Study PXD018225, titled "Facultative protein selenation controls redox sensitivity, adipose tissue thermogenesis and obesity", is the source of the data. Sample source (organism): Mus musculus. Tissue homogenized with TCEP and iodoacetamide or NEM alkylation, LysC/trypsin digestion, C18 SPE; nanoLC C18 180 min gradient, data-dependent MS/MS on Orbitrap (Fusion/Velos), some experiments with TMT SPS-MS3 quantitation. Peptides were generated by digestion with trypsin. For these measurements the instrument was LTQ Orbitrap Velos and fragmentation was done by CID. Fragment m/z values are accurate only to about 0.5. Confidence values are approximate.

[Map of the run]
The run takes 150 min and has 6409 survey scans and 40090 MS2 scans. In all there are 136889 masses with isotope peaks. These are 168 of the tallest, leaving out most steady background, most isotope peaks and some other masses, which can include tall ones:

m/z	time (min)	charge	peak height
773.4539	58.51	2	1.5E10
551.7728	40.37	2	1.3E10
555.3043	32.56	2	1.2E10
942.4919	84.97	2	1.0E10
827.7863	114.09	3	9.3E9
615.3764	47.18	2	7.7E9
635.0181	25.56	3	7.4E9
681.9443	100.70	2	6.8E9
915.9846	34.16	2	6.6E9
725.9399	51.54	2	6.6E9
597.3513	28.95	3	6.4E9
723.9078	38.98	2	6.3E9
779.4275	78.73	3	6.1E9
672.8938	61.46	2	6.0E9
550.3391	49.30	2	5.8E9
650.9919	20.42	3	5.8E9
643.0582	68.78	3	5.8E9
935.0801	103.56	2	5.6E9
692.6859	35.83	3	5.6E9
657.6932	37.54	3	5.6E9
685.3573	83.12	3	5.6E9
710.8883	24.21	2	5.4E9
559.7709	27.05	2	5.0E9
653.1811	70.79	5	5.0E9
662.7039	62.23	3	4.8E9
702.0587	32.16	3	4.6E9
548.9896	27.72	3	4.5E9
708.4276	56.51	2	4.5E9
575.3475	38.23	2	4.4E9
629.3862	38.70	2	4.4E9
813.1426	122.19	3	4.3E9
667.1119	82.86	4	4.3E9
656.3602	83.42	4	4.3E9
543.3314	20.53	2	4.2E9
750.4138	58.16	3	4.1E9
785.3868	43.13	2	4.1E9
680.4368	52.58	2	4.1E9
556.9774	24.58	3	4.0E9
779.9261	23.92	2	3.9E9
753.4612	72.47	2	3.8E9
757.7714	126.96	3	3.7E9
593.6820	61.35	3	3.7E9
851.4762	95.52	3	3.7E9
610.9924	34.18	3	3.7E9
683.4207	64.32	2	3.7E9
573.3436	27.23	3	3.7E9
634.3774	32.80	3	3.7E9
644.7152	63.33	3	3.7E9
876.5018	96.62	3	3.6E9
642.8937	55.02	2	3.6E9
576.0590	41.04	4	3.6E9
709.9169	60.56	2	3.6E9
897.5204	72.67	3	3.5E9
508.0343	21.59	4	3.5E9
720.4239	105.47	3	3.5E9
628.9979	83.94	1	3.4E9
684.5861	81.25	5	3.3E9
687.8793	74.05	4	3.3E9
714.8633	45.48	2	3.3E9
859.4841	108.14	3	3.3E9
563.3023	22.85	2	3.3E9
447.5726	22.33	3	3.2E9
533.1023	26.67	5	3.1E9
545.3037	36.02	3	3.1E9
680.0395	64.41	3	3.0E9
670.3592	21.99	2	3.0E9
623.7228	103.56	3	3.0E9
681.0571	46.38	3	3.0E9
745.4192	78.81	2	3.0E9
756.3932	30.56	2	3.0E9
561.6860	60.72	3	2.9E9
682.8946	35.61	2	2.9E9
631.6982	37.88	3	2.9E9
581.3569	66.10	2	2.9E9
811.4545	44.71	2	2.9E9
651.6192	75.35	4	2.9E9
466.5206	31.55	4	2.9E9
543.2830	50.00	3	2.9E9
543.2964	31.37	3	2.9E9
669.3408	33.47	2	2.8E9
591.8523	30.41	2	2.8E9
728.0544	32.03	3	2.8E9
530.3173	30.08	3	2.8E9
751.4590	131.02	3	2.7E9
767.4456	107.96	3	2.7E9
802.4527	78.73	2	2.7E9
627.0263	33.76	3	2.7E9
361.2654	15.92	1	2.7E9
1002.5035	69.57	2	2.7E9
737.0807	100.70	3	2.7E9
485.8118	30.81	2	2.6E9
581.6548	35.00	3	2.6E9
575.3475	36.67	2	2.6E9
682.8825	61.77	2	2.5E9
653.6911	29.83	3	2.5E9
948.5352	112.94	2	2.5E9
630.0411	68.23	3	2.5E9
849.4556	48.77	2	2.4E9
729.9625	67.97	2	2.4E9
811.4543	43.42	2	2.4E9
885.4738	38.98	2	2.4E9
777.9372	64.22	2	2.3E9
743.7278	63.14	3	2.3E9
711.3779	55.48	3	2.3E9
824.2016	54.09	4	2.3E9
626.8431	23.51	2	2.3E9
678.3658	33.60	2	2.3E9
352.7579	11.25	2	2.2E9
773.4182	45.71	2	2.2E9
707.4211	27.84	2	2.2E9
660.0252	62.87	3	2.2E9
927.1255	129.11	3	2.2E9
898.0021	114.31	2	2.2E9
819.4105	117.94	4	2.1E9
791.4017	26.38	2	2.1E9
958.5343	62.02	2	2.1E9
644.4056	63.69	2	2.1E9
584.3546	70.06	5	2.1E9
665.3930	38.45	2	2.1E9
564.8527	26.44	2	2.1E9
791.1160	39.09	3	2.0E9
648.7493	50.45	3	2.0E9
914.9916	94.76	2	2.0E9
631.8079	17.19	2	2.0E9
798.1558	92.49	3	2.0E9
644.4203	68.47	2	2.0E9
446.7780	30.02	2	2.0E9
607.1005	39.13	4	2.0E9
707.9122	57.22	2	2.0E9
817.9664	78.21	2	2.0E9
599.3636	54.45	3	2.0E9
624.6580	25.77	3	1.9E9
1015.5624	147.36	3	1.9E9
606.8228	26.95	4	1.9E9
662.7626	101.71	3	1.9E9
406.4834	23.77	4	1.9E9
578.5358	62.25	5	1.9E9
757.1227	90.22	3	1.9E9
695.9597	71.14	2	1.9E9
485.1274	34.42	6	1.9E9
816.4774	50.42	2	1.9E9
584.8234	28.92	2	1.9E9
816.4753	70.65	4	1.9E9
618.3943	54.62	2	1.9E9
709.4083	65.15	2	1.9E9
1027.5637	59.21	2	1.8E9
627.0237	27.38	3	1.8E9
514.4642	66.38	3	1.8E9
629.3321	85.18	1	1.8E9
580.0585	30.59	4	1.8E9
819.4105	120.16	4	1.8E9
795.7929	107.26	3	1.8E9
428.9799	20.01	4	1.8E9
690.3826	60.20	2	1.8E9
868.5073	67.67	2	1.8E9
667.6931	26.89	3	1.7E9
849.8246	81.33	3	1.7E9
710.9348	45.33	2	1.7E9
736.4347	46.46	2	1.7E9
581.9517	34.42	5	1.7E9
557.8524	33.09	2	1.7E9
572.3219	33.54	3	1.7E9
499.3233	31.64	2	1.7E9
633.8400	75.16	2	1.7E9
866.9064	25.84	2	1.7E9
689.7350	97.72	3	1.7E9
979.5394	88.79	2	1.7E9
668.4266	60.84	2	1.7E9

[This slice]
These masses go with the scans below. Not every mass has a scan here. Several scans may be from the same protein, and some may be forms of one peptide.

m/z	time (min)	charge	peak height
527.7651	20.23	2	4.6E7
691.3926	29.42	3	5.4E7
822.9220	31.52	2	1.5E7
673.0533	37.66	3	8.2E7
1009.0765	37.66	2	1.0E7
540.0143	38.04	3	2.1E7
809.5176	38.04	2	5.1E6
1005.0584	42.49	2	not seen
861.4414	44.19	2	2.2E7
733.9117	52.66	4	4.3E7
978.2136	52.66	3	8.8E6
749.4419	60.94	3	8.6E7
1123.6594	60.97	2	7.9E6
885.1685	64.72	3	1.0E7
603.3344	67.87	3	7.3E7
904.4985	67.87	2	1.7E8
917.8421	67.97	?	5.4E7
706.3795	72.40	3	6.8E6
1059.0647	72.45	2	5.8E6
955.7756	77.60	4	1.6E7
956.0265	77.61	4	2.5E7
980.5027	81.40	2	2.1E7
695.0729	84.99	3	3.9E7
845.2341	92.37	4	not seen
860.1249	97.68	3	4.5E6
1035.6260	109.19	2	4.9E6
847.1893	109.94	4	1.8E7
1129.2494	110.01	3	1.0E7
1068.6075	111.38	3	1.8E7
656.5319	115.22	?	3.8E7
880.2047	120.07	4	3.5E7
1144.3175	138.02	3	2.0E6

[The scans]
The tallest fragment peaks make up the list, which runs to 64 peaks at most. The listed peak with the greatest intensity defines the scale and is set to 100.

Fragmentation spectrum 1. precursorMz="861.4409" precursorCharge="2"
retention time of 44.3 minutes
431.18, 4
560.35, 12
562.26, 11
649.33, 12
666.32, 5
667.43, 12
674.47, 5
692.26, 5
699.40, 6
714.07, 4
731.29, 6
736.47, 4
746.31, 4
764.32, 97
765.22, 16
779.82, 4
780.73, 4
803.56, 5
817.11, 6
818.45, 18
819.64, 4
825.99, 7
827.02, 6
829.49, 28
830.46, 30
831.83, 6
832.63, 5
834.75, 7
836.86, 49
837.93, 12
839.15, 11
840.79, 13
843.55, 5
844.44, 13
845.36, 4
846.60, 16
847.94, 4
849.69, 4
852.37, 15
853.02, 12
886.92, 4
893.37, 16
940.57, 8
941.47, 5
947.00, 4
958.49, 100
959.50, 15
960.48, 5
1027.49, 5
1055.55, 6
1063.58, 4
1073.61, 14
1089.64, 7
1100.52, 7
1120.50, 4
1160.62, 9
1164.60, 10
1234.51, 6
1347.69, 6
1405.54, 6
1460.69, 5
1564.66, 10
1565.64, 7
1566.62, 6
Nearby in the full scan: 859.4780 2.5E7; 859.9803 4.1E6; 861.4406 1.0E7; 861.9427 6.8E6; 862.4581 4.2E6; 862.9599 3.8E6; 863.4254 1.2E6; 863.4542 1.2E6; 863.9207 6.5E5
Peaks accounted for: none
Plausible peptides: not identified

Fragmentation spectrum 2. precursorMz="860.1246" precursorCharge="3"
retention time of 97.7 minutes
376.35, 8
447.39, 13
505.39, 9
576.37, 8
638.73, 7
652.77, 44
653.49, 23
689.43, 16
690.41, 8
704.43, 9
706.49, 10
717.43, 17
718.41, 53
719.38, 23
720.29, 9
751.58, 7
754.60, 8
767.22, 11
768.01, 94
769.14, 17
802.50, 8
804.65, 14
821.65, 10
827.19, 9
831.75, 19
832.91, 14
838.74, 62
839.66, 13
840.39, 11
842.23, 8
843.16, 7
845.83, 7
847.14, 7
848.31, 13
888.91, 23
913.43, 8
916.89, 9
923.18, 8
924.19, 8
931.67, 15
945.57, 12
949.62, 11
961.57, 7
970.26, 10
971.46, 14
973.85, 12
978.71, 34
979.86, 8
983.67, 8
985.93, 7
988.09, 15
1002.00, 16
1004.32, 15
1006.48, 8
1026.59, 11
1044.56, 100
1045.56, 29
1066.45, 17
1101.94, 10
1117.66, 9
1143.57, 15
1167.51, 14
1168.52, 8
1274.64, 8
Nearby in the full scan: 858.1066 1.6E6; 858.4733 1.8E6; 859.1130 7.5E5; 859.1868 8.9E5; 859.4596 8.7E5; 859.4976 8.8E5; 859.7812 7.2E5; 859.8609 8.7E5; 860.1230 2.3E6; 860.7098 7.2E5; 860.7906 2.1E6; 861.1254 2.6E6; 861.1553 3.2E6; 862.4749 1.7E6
Peaks accounted for: y1 (376.35) | y2 (505.39) | y4 (717.43) | y7 (1044.56) | y8 (1143.57) | y9 (1274.64) | y10(2+) (706.49) | y12(2+) (804.65) | b5 (840.39) | b6 (971.46) | b8 (1167.51) | b9(2+) (652.77) | b10(2+) (718.41) | b11(2+) (768.01) | b14(2+) (931.67) | b15(2+) (988.09) | b17(2+) (1101.94) | y7-H2O (1026.59) | y7+i (1045.56) | b8+i (1168.52)
Plausible peptides: {"[TMT6plex]-ADYFNMPVHMVPTELVEK[TMT6plex]": 0.99}
Source protein: Lysine-specific demethylase 5C (Kdm5c, P41230)

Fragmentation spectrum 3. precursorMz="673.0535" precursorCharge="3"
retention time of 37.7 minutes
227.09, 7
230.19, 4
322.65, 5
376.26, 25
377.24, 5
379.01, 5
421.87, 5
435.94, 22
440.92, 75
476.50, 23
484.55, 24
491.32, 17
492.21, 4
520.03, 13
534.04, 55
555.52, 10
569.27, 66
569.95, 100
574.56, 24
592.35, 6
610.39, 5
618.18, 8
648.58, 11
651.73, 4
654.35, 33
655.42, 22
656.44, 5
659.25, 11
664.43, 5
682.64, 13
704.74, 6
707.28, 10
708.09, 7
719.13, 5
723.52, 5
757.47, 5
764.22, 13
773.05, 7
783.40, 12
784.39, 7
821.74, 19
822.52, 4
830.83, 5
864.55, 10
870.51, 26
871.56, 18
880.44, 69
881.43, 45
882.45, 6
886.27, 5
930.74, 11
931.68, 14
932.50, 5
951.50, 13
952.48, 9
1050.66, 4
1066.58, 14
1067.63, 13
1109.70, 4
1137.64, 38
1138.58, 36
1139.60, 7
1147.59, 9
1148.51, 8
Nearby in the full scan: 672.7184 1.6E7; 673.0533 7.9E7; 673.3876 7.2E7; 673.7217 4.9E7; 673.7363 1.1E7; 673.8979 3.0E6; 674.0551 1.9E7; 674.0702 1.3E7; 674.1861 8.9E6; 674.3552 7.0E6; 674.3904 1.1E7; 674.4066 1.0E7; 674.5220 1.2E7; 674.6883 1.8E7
Peaks accounted for: y1 (376.26) | y2 (491.32) | y3 (654.35) | y4 (783.40) | y5 (880.44) | y5(2+) (440.92) | y6 (951.50) | y6(2+) (476.50) | y7 (1050.66) | y8 (1147.59) | y8(2+) (574.56) | b3(2+) (322.65) | b4 (757.47) | b5 (870.51) | b5(2+) (435.94) | b6(2+) (484.55) | b7 (1066.58) | b7(2+) (534.04) | b8 (1137.64) | b8(2+) (569.27) | b9(2+) (618.18) | b10(2+) (682.64) | b11(2+) (764.22) | b12(2+) (821.74) | y1+i (377.24) | y2+i (492.21) | y4+i (784.39) | b5+i (871.56) | y5+i (881.43) | y6+i (952.48) | y8+i (1148.51)
Plausible peptides: {"[TMT6plex]-REEIIPVAPEYDK[TMT6plex]": 0.99}
Source protein: Medium-chain specific acyl-CoA dehydrogenase, mitochondrial (Acadm, P45952)

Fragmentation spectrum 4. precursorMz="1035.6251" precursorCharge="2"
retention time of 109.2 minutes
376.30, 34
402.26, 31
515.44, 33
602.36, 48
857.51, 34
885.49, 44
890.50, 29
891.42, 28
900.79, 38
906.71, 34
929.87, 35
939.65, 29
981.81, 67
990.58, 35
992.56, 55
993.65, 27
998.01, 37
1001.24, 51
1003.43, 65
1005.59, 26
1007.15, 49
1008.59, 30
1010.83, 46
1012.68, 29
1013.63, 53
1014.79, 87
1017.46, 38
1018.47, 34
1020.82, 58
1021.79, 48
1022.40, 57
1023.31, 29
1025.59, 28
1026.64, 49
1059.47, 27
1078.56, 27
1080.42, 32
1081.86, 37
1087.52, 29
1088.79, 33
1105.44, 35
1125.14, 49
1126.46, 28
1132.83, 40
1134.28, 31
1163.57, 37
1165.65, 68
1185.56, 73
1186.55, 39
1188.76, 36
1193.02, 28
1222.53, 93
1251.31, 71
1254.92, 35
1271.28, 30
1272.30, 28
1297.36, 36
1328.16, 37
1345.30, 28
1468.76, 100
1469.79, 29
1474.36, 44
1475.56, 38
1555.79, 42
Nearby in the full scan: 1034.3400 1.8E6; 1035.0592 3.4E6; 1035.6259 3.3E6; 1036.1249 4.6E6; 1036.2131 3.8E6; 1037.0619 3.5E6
Peaks accounted for: y1 (376.30) | y3 (602.36) | y8 (1088.79) | y9 (1185.56) | y11 (1468.76) | y12 (1555.79) | b2 (402.26) | b6 or y14(2+) (885.49) | precursor-H2O(2+) (1026.64) | y9+i (1186.55) | y11+i (1469.79)
Plausible peptides: {"[TMT6plex]-ATISPWPGTTLNLLK[TMT6plex]": 0.98}
Source protein: Nitric oxide-associated protein 1 (Noa1, Q9JJG9)

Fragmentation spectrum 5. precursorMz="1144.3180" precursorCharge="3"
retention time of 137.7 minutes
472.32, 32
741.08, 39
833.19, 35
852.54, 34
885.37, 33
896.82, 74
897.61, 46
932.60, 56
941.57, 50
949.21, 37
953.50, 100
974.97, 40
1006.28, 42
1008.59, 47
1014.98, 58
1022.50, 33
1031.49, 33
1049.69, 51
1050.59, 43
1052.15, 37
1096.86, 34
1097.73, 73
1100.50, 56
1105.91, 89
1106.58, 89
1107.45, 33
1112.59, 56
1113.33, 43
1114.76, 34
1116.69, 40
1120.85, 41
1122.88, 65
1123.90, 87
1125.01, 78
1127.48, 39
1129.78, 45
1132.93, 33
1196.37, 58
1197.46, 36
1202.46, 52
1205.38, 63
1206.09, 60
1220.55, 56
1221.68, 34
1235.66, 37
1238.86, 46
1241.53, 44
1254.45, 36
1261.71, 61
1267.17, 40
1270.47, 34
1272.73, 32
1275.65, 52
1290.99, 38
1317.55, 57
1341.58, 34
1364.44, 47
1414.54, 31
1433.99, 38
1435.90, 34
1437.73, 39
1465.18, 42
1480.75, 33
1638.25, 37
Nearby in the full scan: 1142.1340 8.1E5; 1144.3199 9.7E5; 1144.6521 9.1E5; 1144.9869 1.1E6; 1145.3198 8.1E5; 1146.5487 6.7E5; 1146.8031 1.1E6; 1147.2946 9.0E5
Peaks accounted for: y5 (852.54) | y7 (1022.50) | y9 (1220.55) | b12(2+) (941.57) | b13(2+) (1006.28) | b14(2+) (1049.69) | b17(2+) (1205.38) | y9+i (1221.68)
Plausible peptides: {"[TMT6plex]-NLESLYFSNNK[TMT6plex]LESLPTAVFSLQ[Deamidated]K[TMT6plex]": 0.65}
Source protein: Volume-regulated anion channel subunit LRRC8D (Lrrc8d, Q8BGR2), if the peptide is right

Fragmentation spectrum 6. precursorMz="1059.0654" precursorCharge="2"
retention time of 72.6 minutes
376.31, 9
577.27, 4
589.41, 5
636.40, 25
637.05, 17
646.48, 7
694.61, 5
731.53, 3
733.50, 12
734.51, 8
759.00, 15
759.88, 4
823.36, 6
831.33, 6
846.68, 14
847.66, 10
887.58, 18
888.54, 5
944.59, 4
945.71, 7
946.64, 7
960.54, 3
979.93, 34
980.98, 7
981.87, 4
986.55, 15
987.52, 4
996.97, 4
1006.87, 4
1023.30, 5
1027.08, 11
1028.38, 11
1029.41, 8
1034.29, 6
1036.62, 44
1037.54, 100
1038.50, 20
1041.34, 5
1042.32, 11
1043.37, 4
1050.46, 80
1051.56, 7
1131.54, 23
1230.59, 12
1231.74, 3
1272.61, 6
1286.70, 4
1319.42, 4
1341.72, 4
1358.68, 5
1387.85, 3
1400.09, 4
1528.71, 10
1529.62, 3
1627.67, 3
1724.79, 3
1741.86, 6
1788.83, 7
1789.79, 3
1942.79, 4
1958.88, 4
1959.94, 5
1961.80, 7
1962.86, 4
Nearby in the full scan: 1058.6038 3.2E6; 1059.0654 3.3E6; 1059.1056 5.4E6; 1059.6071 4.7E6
Peaks accounted for: y1 (376.31) | y4 (831.33) | y5 (960.54) | y7 (1131.54) | y8 (1230.59) | y9 (1358.68) | y11 (1528.71) | y13 (1788.83) | b3 (589.41) | b6 (887.58) | b7 (986.55) | b10 (1286.70) | b12 (1627.67) | b13 (1741.86) | y9-NH3 (1341.72) | b13-NH3 (1724.79) | a5 (731.53) | precursor-H2O(2+) (1050.46) | b6+i (888.54) | b7+i (987.52) | y8+i (1231.74) | y11+i (1529.62) | y13+i (1789.79)
Plausible peptides: {"[TMT6plex]-VMEGLQVGNEC[Nethylmaleimide]LNK[TMT6plex]": 0.99}
Source protein: Charged multivesicular body protein 6 (Chmp6, P0C0A3)

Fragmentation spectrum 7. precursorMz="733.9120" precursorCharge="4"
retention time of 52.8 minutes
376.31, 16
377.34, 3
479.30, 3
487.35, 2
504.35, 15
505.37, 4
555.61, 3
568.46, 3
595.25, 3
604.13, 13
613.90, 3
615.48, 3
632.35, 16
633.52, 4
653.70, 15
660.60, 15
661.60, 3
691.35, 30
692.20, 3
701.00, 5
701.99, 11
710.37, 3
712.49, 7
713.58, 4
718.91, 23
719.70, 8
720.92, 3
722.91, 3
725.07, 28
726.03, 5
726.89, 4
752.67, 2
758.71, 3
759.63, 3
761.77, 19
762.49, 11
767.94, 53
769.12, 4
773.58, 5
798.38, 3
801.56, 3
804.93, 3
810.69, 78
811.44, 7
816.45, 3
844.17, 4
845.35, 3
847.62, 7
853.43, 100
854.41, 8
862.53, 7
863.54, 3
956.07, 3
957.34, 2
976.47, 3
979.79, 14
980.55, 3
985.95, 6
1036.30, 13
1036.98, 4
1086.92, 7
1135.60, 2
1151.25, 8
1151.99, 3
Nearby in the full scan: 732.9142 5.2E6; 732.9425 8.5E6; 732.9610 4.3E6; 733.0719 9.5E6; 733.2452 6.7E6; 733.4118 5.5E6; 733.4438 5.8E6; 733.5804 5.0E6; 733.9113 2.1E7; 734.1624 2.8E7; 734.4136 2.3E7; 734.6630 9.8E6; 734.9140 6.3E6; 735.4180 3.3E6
Peaks accounted for: y1 (376.31) | y2 (504.35) | y3 (632.35) | y5 (862.53) | b14(2+) (979.79) | b14(3+) (653.70) | b15(2+) (1036.30) | b15(3+) (691.35) | b17(2+) (1151.25) | b17(3+) (767.94) | b18(3+) (810.69) | b19(3+) (853.43) | y2-NH3 (487.35) | y1+i (377.34) | y2+i (505.37) | y3+i (633.52) | y5+i (863.54)
Plausible peptides: {"[TMT6plex]-AAHK[TMT6plex]QEPGLGFSFELTEQQK[TMT6plex]": 0.90}
Source protein: Medium-chain specific acyl-CoA dehydrogenase, mitochondrial (Acadm, P45952)

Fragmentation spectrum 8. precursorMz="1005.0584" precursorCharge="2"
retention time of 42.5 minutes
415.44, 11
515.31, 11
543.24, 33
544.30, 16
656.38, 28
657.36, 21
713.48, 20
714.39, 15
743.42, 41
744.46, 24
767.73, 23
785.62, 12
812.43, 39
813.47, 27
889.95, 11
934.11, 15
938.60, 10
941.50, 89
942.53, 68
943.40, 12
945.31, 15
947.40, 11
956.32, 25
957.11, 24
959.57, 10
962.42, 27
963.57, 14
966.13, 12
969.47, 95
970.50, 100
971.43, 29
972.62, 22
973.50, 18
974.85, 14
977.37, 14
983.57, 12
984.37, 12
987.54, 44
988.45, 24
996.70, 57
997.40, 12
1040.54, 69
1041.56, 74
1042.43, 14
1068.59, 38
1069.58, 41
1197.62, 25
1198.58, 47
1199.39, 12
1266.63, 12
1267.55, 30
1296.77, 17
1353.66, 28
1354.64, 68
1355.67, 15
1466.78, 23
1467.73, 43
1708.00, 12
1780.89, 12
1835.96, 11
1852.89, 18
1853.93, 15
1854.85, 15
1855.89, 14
Peaks accounted for: y4 (544.30) | y6 (743.42) | y8 (969.47) | y9 (1068.59) | y10 (1197.62) | y11 (1296.77) | y12 (1353.66) | y13 (1466.78) | b3 (543.24) | b4 (656.38) | b5 (713.48) | b6 (812.43) | b7 (941.50) | b8 (1040.54) | b10 (1266.63) | a3 (515.31) | y6+i (744.46) | b7+i (942.53)
Plausible peptides: {"[TMT6plex]-GQQLGVEVPEAQQLQR": 0.99}
Source protein: Lysine-specific demethylase 5C (Kdm5c, P41230)

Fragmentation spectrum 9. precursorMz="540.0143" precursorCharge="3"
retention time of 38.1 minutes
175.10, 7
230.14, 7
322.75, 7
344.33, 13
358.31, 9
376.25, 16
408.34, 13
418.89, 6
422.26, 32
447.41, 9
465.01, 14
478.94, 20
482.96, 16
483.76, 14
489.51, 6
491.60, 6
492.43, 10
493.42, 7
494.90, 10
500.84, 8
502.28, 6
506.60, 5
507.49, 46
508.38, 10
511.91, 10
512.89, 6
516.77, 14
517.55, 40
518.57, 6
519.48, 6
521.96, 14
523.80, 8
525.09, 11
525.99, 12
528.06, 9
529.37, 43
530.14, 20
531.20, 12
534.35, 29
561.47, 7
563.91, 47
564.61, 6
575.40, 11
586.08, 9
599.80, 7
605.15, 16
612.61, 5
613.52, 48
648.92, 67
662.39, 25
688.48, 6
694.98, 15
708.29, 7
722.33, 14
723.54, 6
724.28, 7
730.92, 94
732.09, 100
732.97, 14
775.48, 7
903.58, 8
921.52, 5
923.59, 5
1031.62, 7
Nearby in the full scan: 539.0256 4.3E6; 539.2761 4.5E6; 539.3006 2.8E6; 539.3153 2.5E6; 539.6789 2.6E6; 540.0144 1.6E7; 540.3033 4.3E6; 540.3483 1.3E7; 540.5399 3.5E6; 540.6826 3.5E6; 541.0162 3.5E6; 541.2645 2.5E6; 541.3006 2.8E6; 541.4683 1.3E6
Peaks accounted for: y1 (175.10) | y4 (492.43) | y6 (662.39) | y7 (775.48) | y8 (903.58) | y10 (1031.62) | y10(2+) (516.77) | b3(2+) (358.31) | b4(2+) (422.26) | b5(2+) (478.94) | b6(2+) (507.49) | b7(2+) (563.91) | b8(2+) (613.52) | b9(2+) (648.92) | b10(2+) (722.33) | y3-NH3 (376.25) | precursor-H2O(3+) (534.35)
Plausible peptides: {"[TMT6plex]-K[TMT6plex]GAQLGLVAFR": 0.99}
Source protein: Mitochondrial chaperone BCS1 (Bcs1l, Q9CZP5)

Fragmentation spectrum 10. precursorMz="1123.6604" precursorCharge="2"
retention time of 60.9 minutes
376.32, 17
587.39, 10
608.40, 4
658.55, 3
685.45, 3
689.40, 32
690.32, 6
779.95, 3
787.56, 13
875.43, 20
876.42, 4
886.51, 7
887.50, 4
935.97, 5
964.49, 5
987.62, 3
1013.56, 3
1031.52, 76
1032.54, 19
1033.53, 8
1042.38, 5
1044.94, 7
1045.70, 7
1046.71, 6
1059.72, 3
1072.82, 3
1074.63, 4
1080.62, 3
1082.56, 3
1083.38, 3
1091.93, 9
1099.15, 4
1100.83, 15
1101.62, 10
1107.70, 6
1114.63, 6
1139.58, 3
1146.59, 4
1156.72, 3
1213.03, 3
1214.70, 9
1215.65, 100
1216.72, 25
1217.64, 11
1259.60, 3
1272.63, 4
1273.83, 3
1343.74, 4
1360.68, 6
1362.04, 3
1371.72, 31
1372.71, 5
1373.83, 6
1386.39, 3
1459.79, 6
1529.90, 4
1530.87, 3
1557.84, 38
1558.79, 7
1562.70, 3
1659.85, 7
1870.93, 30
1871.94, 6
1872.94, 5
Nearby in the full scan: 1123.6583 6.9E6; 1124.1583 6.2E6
Peaks accounted for: y1 (376.32) | y4 (689.40) | y5 (875.43) | y7 (1031.52) | y8 (1146.59) | y9 (1259.60) | y10 (1360.68) | y11 (1459.79) | y13 (1659.85) | b1 (587.39) | b2 (658.55) | b3 (787.56) | b4 (886.51) | b5 (987.62) | b6 (1100.83) | b7 (1215.65) | b8 (1272.63) | b9 (1371.72) | b10 (1557.84) | b13 (1870.93) | b13(2+) (935.97) | y7-H2O (1013.56) | b6-H2O (1082.56) | a10 (1529.90) | precursor-H2O(2+) (1114.63) | y4+i (690.32) | y5+i (876.42) | b4+i (887.50) | y7+i (1032.54) | b7+i (1216.72) | b8+i (1273.83) | b9+i (1372.71) | b10+i (1558.79) | b13+i (1871.94)
Plausible peptides: {"[TMT6plex]-K[TMT6plex]AEVTLDGVWPTDK[TMT6plex]": 0.99}
Source protein: Nuclear pore complex protein Nup98-Nup96 (Nup98, Q6PFD9)

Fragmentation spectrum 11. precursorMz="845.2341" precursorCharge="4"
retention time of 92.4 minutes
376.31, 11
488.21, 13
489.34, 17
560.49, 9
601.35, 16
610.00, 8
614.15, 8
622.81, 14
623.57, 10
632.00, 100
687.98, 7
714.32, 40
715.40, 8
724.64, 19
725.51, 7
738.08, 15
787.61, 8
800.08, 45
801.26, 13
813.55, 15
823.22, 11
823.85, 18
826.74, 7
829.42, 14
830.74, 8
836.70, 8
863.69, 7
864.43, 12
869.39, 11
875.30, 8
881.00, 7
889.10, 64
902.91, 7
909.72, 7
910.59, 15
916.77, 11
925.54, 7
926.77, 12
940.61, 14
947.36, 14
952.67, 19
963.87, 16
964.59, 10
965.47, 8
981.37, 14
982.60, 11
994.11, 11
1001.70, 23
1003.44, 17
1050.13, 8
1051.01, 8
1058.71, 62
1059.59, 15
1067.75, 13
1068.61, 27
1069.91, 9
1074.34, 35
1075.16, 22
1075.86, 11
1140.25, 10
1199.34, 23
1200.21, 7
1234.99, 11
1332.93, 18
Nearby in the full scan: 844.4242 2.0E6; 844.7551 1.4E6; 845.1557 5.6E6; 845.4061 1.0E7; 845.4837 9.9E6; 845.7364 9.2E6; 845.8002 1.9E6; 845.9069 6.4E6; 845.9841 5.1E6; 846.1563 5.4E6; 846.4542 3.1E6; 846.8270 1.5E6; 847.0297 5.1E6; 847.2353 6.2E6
Peaks accounted for: y12(2+) (947.36) | y16(2+) (1199.34) | y16(3+) (800.08) | y17(2+) (1234.99) | y19(2+) (1332.93) | y19(3+) (889.10) | y20(3+) (926.77) | b2 (488.21) | b3 (601.35) | b4 (714.32) | b6 (910.59) | b7 (981.37) | b14(2+) (994.11) | b15(2+) (1058.71) | b16(2+) (1140.25) | y12(3+) or y8(2+) (632.00) | b4+i (715.40)
Plausible peptides: {"[TMT6plex]-EEIIPVAPEYDK[TMT6plex]SGEYPFPLIK[TMT6plex]R": 0.98}
Source protein: Medium-chain specific acyl-CoA dehydrogenase, mitochondrial (Acadm, P45952)

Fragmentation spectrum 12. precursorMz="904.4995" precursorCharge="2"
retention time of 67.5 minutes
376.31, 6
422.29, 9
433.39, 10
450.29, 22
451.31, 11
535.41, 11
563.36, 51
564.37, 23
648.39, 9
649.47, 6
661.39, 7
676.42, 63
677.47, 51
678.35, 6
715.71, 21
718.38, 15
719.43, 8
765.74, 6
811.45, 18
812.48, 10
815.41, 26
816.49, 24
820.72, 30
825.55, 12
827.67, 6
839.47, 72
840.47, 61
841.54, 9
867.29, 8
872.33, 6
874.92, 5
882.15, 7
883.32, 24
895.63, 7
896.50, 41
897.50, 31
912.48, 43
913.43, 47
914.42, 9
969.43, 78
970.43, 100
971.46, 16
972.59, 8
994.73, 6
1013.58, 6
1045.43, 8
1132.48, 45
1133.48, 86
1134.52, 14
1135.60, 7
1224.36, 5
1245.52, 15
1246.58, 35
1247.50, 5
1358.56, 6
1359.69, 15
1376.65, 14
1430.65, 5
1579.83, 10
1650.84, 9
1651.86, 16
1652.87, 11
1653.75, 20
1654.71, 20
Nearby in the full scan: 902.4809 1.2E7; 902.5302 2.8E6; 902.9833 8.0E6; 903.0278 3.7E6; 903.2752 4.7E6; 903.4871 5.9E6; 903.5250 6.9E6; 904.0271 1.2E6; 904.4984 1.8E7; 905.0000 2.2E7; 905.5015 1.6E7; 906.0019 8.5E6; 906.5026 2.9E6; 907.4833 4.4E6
Peaks accounted for: y1 (376.31) | y2 (433.39) | y3 (661.39) | y4 (718.38) | y5 (815.41) | y6 (912.48) | y7 (969.43) | y8 (1132.48) | y9 (1245.52) | b2 (450.29) | b3 (563.36) | b4 (676.42) | b5 (839.47) | b6 (896.50) | a2 (422.29) | a3 (535.41) | a4 (648.39) | a5 (811.45) | b3+i (564.37) | y4+i (719.43)
Plausible peptides: {"[TMT6plex]-GYLLYGPPGC[Nethylmaleimide]GK[TMT6plex]": 0.99}
Source protein: Mitochondrial chaperone BCS1 (Bcs1l, Q9CZP5)

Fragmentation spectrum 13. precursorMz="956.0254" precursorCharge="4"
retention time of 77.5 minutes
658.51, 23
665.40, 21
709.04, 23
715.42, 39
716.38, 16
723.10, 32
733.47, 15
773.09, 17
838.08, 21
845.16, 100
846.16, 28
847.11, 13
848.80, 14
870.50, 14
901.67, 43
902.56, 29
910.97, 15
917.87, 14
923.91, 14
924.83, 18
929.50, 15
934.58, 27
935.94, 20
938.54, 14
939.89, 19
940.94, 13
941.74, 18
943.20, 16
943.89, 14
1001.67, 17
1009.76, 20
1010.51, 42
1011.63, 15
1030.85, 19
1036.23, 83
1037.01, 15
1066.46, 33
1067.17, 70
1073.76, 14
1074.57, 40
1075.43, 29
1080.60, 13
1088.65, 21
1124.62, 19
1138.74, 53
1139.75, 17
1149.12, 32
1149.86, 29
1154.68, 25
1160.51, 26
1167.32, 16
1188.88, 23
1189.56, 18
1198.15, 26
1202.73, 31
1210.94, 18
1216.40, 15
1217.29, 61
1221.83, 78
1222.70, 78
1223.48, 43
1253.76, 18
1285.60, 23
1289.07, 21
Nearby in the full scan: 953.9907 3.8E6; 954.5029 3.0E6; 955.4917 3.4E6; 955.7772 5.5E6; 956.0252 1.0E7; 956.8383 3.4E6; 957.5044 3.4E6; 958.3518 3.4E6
Peaks accounted for: y2 (733.47) | y5 (1088.65) | y13(2+) (1010.51) | y14(2+) (1067.17) | y15(2+) (1124.62) | y17(2+) (1253.76) | b4 (715.42) | b8(2+) (658.51) | b9(2+) (723.10) | b11(2+) (845.16) | b12(2+) (901.67) | b14(2+) (1009.76) | b16(2+) (1138.74) | b4+i (716.38)
Plausible peptides: {"[TMT6plex]-LQEDATK[TMT6plex]AEEDLSEEEQ[Deamidated]SQLNQLK[TMT6plex]K[TMT6plex]": 0.55, "[TMT6plex]-LQEDATK[TMT6plex]AEEDLSEEEQSQLNQLK[TMT6plex]K[TMT6plex] at M+1": 0.10, "[TMT6plex]-LQEDATK[TMT6plex]AEEDLSEEEQSQ[Deamidated]LNQLK[TMT6plex]K[TMT6plex]": 0.10, "[TMT6plex]-LQEDATK[TMT6plex]AEEDLSEEEQSQLN[Deamidated]QLK[TMT6plex]K[TMT6plex]": 0.10}
Source protein: Nitric oxide-associated protein 1 (Noa1, Q9JJG9)

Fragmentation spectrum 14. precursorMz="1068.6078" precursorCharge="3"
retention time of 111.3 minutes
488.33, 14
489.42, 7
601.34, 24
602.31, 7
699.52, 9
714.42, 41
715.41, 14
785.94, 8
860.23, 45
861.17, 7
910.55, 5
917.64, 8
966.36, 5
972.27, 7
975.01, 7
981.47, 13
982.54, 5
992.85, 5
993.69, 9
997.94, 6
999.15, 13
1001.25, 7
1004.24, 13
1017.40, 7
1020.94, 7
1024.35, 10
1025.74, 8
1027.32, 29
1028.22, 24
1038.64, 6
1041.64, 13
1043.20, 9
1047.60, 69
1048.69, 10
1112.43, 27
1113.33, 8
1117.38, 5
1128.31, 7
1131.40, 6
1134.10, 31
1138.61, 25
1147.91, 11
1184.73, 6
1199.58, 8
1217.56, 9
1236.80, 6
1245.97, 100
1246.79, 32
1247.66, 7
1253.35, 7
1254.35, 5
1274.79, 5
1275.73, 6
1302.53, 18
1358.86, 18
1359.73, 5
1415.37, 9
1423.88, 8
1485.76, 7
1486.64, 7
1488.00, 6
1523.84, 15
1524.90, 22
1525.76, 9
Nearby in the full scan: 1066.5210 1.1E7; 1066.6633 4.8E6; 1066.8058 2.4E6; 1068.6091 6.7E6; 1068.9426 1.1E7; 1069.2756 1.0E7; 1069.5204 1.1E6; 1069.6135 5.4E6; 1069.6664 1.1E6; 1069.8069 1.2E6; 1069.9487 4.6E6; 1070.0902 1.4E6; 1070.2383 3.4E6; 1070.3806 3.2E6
Against scan 11, the neutral mass is about 174.11 Da lighter. Recurring here: that scan's b2, b3, b4, b6 and b7. Moved by the same mass, divided by the ion's charge: that scan's y12(2+) to 860.23 (y11(2+) here), y16(2+) to 1112.43 (y15(2+) here), y17(2+) to 1147.91 (y16(2+) here), y19(2+) to 1245.97 (y18(2+) here).
Peaks accounted for: y4 (699.52) | y8 (1217.56) | y9 (1274.79) | y11(2+) (860.23) | y12(2+) (917.64) | y13(2+) (999.15) | y15(2+) (1112.43) | y16(2+) (1147.91) | y18(2+) (1245.97) | y19(2+) (1302.53) | b2 (488.33) | b3 (601.34) | b4 (714.42) | b6 (910.55) | b7 (981.47) | b11 (1485.76) | b16(2+) (1131.40) | b18(2+) (1253.35) | y8-H2O (1199.58) | y16-H2O(2+) (1138.61) | y18-H2O(2+) (1236.80) | b4+i (715.41) | b7+i (982.54) | b11+i (1486.64)
Plausible peptides: {"[TMT6plex]-EEIIPVAPEYDK[TMT6plex]SGE[Dehydrated]YPFPLIK[TMT6plex]": 0.75, "[TMT6plex]-EEIIPVAPEYDK[TMT6plex]S[Dehydrated]GEYPFPLIK[TMT6plex]": 0.10}
Source protein: Medium-chain specific acyl-CoA dehydrogenase, mitochondrial (Acadm, P45952)

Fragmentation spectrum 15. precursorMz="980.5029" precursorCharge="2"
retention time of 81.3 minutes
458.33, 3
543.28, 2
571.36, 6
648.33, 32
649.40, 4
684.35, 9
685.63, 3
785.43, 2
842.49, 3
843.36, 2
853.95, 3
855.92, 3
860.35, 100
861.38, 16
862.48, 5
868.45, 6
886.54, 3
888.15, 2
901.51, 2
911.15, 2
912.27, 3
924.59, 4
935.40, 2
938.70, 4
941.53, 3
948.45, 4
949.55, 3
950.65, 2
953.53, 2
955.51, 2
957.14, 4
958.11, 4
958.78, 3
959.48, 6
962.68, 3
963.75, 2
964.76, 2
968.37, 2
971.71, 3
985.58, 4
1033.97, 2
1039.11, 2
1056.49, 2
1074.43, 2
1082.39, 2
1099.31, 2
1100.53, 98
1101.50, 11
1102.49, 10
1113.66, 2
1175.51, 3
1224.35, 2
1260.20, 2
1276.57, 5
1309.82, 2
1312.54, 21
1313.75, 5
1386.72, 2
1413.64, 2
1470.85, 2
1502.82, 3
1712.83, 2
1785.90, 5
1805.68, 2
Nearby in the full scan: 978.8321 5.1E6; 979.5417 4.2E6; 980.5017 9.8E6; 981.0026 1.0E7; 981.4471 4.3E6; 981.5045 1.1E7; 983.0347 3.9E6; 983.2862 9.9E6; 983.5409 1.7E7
Peaks accounted for: y6 (648.33) | y8 (860.35) | y10 (1074.43) | y11 (1175.51) | y12 (1276.57) | y14 (1502.82) | b1 (458.33) | b2 (571.36) | b3 (684.35) | b4 (785.43) | b5 (886.54) | b6 (985.58) | b7 (1100.53) | b9 (1312.54) | b10 (1413.64) | b11 (1470.85) | b14 (1785.90) | y8-H2O (842.49) | y10-H2O (1056.49) | b5-H2O (868.45) | a2 (543.28) | y6+i (649.40) | y8+i (861.38) | b7+i (1101.50)
Plausible peptides: {"[TMT6plex]-C[Nethylmaleimide]LLTTVDPDTGISDR": 0.99}
Source protein: Mitochondrial amidoxime-reducing component 1 (Mtarc1, Q9CW42)

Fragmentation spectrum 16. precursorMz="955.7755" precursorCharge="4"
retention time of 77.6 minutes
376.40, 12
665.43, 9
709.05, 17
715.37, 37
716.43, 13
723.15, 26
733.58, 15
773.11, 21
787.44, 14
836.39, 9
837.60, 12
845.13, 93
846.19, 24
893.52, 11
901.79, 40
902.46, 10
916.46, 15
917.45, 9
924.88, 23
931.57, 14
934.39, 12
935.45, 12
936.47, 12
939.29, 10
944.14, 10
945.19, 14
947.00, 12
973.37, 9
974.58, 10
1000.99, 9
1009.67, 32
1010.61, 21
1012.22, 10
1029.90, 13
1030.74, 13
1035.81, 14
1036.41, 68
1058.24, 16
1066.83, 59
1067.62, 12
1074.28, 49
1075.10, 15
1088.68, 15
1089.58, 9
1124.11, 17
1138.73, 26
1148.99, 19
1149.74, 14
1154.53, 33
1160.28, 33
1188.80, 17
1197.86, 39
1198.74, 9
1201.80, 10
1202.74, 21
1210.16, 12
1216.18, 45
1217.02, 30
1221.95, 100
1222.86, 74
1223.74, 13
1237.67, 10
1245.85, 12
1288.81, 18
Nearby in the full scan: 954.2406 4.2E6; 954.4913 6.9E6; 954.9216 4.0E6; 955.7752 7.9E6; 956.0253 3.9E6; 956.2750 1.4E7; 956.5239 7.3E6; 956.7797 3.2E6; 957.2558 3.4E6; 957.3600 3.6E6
Peaks accounted for: y1 (376.40) | y2 (733.58) | y4 (974.58) | y5 (1088.68) | y6 (1201.80) | y8(2+) (709.05) | y9(2+) (773.11) | y10(2+) (837.60) | y14(2+) (1066.83) | y15(2+) (1124.11) | y16(2+) (1188.80) | y18(2+) (1288.81) | y24(3+) (1160.28) | b4 (715.37) | b9(2+) (723.15) | b11(2+) (845.13) | b12(2+) (901.79) | b13(2+) (945.19) | b14(2+) (1009.67) | b15(2+) (1074.28) | b16(2+) (1138.73) | b17(2+) (1202.74) | b4+i (716.43) | y5+i (1089.58)
Plausible peptides: {"[TMT6plex]-LQEDATK[TMT6plex]AEEDLSEEEQSQLNQLK[TMT6plex]K[TMT6plex]": 0.99}
Source protein: Nitric oxide-associated protein 1 (Noa1, Q9JJG9)

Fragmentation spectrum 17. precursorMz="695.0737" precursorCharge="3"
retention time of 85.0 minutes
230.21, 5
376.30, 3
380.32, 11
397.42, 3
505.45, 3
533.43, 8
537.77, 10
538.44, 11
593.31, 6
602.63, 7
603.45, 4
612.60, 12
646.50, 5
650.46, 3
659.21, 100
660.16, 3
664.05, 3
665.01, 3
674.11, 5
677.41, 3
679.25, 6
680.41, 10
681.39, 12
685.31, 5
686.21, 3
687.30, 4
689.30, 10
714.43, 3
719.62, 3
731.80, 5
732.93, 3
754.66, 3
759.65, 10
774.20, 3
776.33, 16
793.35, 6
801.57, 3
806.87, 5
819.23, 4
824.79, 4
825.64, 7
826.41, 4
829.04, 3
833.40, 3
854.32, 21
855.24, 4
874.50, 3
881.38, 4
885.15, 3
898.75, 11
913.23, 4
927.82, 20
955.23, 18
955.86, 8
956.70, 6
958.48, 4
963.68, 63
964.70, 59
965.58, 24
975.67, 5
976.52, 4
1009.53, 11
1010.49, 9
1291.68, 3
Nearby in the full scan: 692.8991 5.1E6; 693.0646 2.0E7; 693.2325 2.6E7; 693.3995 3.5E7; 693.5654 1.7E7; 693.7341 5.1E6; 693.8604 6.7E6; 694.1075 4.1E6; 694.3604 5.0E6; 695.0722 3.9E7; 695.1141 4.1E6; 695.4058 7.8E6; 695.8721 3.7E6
Peaks accounted for: y4 (759.65) | y4(2+) (380.32) | y6 (975.67) | y7(2+) (537.77) | y8(2+) (602.63) | y11(2+) (776.33) | y12(2+) (825.64) | y13(2+) (854.32) | b3 (533.43) | b4 (680.41) | b7 (1009.53) | b12(2+) (898.75) | b13(2+) (955.23) | precursor-H2O(3+) (689.30) | y6+i (976.52) | b7+i (1010.49)
Plausible peptides: {"[TMT6plex]-FGVFLSEVSENK[TMT6plex]LR": 0.99}
Source protein: Volume-regulated anion channel subunit LRRC8D (Lrrc8d, Q8BGR2)

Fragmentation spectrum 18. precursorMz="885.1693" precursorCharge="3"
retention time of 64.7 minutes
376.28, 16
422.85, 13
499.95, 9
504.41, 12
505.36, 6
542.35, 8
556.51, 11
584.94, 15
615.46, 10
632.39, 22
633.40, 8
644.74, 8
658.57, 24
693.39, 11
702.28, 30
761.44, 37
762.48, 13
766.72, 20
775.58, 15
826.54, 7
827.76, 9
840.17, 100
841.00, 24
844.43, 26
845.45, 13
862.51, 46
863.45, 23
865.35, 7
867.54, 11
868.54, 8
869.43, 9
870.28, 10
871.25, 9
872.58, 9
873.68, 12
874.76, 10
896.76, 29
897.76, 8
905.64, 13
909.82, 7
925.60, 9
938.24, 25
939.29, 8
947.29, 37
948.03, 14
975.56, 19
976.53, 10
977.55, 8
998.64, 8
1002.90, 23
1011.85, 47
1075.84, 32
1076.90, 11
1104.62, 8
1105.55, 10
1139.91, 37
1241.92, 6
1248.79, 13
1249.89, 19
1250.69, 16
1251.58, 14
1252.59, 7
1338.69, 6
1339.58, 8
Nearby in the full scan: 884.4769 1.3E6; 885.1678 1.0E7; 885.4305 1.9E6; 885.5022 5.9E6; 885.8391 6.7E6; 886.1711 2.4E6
Against scan 7, the neutral mass is about 279.13 Da lighter. Recurring here: that scan's y1, y2, y3 and y5. Shifted by that mass, divided by the ion's charge: scan 7's b14(2+) to 840.17 (b11(2+) here), b17(2+) to 1011.85 (b14(2+) here).
Peaks accounted for: y1 (376.28) | y2 (504.41) | y3 (632.39) | y4 (761.44) | y5 (862.51) | y6 (975.56) | y7 (1104.62) | y9 (1338.69) | y14(2+) (905.64) | b3(2+) (422.85) | b5 (998.64) | b5(2+) (499.95) | b6(2+) (556.51) | b7(2+) (584.94) | b8(2+) (658.57) | b9(2+) (702.28) | b10(2+) (775.58) | b11(2+) (840.17) | b13(2+) (947.29) | b14(2+) (1011.85) | b15(2+) (1075.84) | b16(2+) (1139.91) | b3-H2O (826.54) | b13-H2O(2+) (938.24) | b3 or y5-H2O (844.43) | b12(2+) or y14-H2O(2+) (896.76) | y3+i (633.40) | y4+i (762.48) | y5+i (863.45) | y6+i (976.53)
Plausible peptides: {"[TMT6plex]-K[TMT6plex]QEPGLGFSFELTEQQK[TMT6plex]": 0.99}
Source protein: Medium-chain specific acyl-CoA dehydrogenase, mitochondrial (Acadm, P45952)

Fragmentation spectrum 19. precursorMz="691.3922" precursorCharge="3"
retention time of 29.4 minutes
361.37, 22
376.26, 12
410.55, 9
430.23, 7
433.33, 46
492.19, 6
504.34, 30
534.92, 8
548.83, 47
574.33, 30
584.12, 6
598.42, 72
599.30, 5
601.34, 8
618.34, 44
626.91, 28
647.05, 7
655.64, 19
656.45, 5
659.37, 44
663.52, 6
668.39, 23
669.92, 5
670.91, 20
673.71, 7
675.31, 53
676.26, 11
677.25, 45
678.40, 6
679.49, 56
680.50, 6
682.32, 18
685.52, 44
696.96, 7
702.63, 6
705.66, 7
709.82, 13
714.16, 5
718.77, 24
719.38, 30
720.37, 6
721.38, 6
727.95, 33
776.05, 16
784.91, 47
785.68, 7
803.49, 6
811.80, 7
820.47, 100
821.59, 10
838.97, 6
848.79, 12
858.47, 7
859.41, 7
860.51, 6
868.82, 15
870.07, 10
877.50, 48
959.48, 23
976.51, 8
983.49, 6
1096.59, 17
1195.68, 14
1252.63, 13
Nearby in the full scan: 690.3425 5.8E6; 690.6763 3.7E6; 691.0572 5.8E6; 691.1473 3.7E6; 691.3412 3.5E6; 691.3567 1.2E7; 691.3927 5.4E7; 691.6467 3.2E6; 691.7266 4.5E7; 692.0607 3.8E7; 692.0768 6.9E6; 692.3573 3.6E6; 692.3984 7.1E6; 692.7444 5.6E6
Peaks accounted for: y1 (376.26) | y2 (433.33) | y3 (504.34) | y4 (618.34) | y5 (719.38) | y7 (877.50) | y8 (976.51) | b4(2+) (361.37) | b6 (983.49) | b6(2+) (492.19) | b7 (1096.59) | b7(2+) (548.83) | b8 (1195.68) | b8(2+) (598.42) | b10(2+) (677.25) | b11(2+) (727.95) | b12(2+) (784.91) | b14(2+) (848.79) | y4-NH3 (601.34) | y7-H2O(2+) (430.23) | b12-H2O(2+) (776.05) | y10(2+) or b9(2+) (626.91) | y6 or b5 (820.47) | y10 or b9 (1252.63) | precursor-H2O(3+) (685.52) | y5+i (720.37)
Plausible peptides: {"[TMT6plex]-YRGDVYLVGTTNAGK[TMT6plex]": 0.99}
Source protein: Nitric oxide-associated protein 1 (Noa1, Q9JJG9)

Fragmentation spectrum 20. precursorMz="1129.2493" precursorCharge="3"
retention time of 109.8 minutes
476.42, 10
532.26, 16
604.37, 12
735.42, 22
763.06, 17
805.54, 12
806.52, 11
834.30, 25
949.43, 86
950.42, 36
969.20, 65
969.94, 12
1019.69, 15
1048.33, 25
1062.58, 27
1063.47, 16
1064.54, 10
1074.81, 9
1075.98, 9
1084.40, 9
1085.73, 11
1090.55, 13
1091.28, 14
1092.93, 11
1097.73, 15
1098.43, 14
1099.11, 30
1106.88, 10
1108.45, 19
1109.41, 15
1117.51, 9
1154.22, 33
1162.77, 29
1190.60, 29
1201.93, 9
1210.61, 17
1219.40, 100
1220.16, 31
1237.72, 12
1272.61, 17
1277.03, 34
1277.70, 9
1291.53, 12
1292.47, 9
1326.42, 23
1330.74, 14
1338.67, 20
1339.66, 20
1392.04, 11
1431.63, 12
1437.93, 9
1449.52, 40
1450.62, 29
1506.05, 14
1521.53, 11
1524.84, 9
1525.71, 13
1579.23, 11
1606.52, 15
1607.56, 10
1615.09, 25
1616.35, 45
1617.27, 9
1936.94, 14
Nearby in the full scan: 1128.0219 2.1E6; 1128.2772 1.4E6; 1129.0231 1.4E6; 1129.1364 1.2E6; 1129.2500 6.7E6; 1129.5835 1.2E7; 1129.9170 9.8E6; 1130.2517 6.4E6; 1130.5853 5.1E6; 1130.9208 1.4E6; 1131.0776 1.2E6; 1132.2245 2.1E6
Peaks accounted for: y2 (532.26) | y5 (805.54) | y8 (1090.55) | y9 (1237.72) | y10 (1338.67) | y11 (1437.93) | y12 (1524.84) | y12(2+) (763.06) | y15 (1936.94) | y15(2+) (969.20) | y16(2+) (1019.69) | y17(2+) (1048.33) | y18(2+) (1098.43) | y19(2+) (1162.77) | y20(2+) (1219.40) | y21(2+) (1277.03) | y22(2+) (1326.42) | y23(2+) (1392.04) | y25(2+) (1521.53) | b2 (476.42) | b3 (604.37) | b4 (735.42) | b5 (834.30) | b6 (949.43) | b7 (1062.58) | b8 (1190.60) | b9 (1291.53) | b11 (1449.52) | b25(2+) (1506.05) | b10-H2O (1330.74) | b11-H2O (1431.63) | b6+i (950.42) | b7+i (1063.47) | b9+i (1292.47) | y10+i (1339.66) | b11+i (1450.62)
Plausible peptides: {"[TMT6plex]-DMQMVDLQTGTPWESVTFTALGTDRK[TMT6plex]": 0.99}
Source protein: Mitochondrial chaperone BCS1 (Bcs1l, Q9CZP5)

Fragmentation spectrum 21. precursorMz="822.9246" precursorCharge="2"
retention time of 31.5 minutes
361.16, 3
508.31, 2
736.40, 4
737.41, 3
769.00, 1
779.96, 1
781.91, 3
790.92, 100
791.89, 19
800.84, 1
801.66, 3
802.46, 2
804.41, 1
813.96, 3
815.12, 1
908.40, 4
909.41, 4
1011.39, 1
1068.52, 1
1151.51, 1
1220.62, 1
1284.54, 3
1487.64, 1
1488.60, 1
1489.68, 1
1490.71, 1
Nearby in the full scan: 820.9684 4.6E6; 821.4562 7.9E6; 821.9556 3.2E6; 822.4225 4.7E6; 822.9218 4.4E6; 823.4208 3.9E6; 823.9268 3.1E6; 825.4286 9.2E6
Peaks accounted for: y2 (361.16) | b10 (1284.54) | precursor-H2O(2+) (813.96)
Plausible peptides: {"[TMT6plex]-TVM[Oxidation]YTAVGSEWR": 0.90}
Source protein: Mitochondrial chaperone BCS1 (Bcs1l, Q9CZP5)

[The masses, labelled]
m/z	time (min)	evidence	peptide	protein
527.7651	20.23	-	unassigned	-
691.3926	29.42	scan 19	[TMT6plex]-YRGDVYLVGTTNAGK[TMT6plex]	Noa1
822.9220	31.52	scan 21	[TMT6plex]-TVM[Oxidation]YTAVGSEWR	Bcs1l
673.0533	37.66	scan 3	[TMT6plex]-REEIIPVAPEYDK[TMT6plex]	Acadm
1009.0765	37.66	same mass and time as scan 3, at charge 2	[TMT6plex]-REEIIPVAPEYDK[TMT6plex]	Acadm
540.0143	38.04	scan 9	[TMT6plex]-K[TMT6plex]GAQLGLVAFR	Bcs1l
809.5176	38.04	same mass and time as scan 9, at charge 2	[TMT6plex]-K[TMT6plex]GAQLGLVAFR	Bcs1l
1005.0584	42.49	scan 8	[TMT6plex]-GQQLGVEVPEAQQLQR	Kdm5c
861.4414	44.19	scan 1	unassigned	-
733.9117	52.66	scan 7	[TMT6plex]-AAHK[TMT6plex]QEPGLGFSFELTEQQK[TMT6plex]	Acadm
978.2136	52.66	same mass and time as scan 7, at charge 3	[TMT6plex]-AAHK[TMT6plex]QEPGLGFSFELTEQQK[TMT6plex]	Acadm
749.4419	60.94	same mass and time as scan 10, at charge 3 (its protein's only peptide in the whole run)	[TMT6plex]-K[TMT6plex]AEVTLDGVWPTDK[TMT6plex]	Nup98 (rests on one peptide)
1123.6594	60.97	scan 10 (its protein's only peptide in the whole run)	[TMT6plex]-K[TMT6plex]AEVTLDGVWPTDK[TMT6plex]	Nup98 (rests on one peptide)
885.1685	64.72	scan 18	[TMT6plex]-K[TMT6plex]QEPGLGFSFELTEQQK[TMT6plex]	Acadm
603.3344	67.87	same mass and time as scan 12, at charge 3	[TMT6plex]-GYLLYGPPGC[Nethylmaleimide]GK[TMT6plex]	Bcs1l
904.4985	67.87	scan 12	[TMT6plex]-GYLLYGPPGC[Nethylmaleimide]GK[TMT6plex]	Bcs1l
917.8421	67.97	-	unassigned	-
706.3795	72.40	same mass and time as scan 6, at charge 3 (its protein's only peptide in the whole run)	[TMT6plex]-VMEGLQVGNEC[Nethylmaleimide]LNK[TMT6plex]	Chmp6 (rests on one peptide)
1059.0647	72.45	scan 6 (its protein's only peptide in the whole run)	[TMT6plex]-VMEGLQVGNEC[Nethylmaleimide]LNK[TMT6plex]	Chmp6 (rests on one peptide)
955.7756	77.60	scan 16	[TMT6plex]-LQEDATK[TMT6plex]AEEDLSEEEQSQLNQLK[TMT6plex]K[TMT6plex]	Noa1
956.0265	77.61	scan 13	[TMT6plex]-LQEDATK[TMT6plex]AEEDLSEEEQ[Deamidated]SQLNQLK[TMT6plex]K[TMT6plex] (modification uncertain)	Noa1
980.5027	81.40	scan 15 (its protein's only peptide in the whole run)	[TMT6plex]-C[Nethylmaleimide]LLTTVDPDTGISDR	Mtarc1 (rests on one peptide)
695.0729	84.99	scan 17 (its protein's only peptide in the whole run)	[TMT6plex]-FGVFLSEVSENK[TMT6plex]LR	Lrrc8d (rests on one peptide)
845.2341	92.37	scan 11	[TMT6plex]-EEIIPVAPEYDK[TMT6plex]SGEYPFPLIK[TMT6plex]R	Acadm
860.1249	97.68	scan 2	[TMT6plex]-ADYFNMPVHMVPTELVEK[TMT6plex]	Kdm5c
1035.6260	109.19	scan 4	[TMT6plex]-ATISPWPGTTLNLLK[TMT6plex]	Noa1
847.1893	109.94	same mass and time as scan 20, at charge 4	[TMT6plex]-DMQMVDLQTGTPWESVTFTALGTDRK[TMT6plex]	Bcs1l
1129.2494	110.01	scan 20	[TMT6plex]-DMQMVDLQTGTPWESVTFTALGTDRK[TMT6plex]	Bcs1l
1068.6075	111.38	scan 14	[TMT6plex]-EEIIPVAPEYDK[TMT6plex]SGE[Dehydrated]YPFPLIK[TMT6plex] (site uncertain)	Acadm
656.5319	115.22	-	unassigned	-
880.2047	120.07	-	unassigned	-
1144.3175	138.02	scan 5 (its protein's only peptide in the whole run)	[TMT6plex]-NLESLYFSNNK[TMT6plex]LESLPTAVFSLQ[Deamidated]K[TMT6plex] (uncertain)	Lrrc8d, if the peptide is right (rests on one peptide)

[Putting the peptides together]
- Scans 2 and 8: 2 peptides of Lysine-specific demethylase 5C (Kdm5c, P41230). These scans cover residues 406-423 and 908-923 of its 1554 residues.
- Scans 3, 7, 11, 14 and 18: 5 peptides of Medium-chain specific acyl-CoA dehydrogenase, mitochondrial (Acadm, P45952). These scans cover residues 27-46 and 57-80 of its 421 residues.
- Scans 4, 13, 16 and 19: 3 peptides of Nitric oxide-associated protein 1 (Noa1, Q9JJG9). These scans cover residues 339-353, 377-391 and 409-433 of its 693 residues.
- Scans 9, 12, 20 and 21: 4 peptides of Mitochondrial chaperone BCS1 (Bcs1l, Q9CZP5). These scans cover residues 34-44, 120-145, 166-177 and 225-236 of its 418 residues.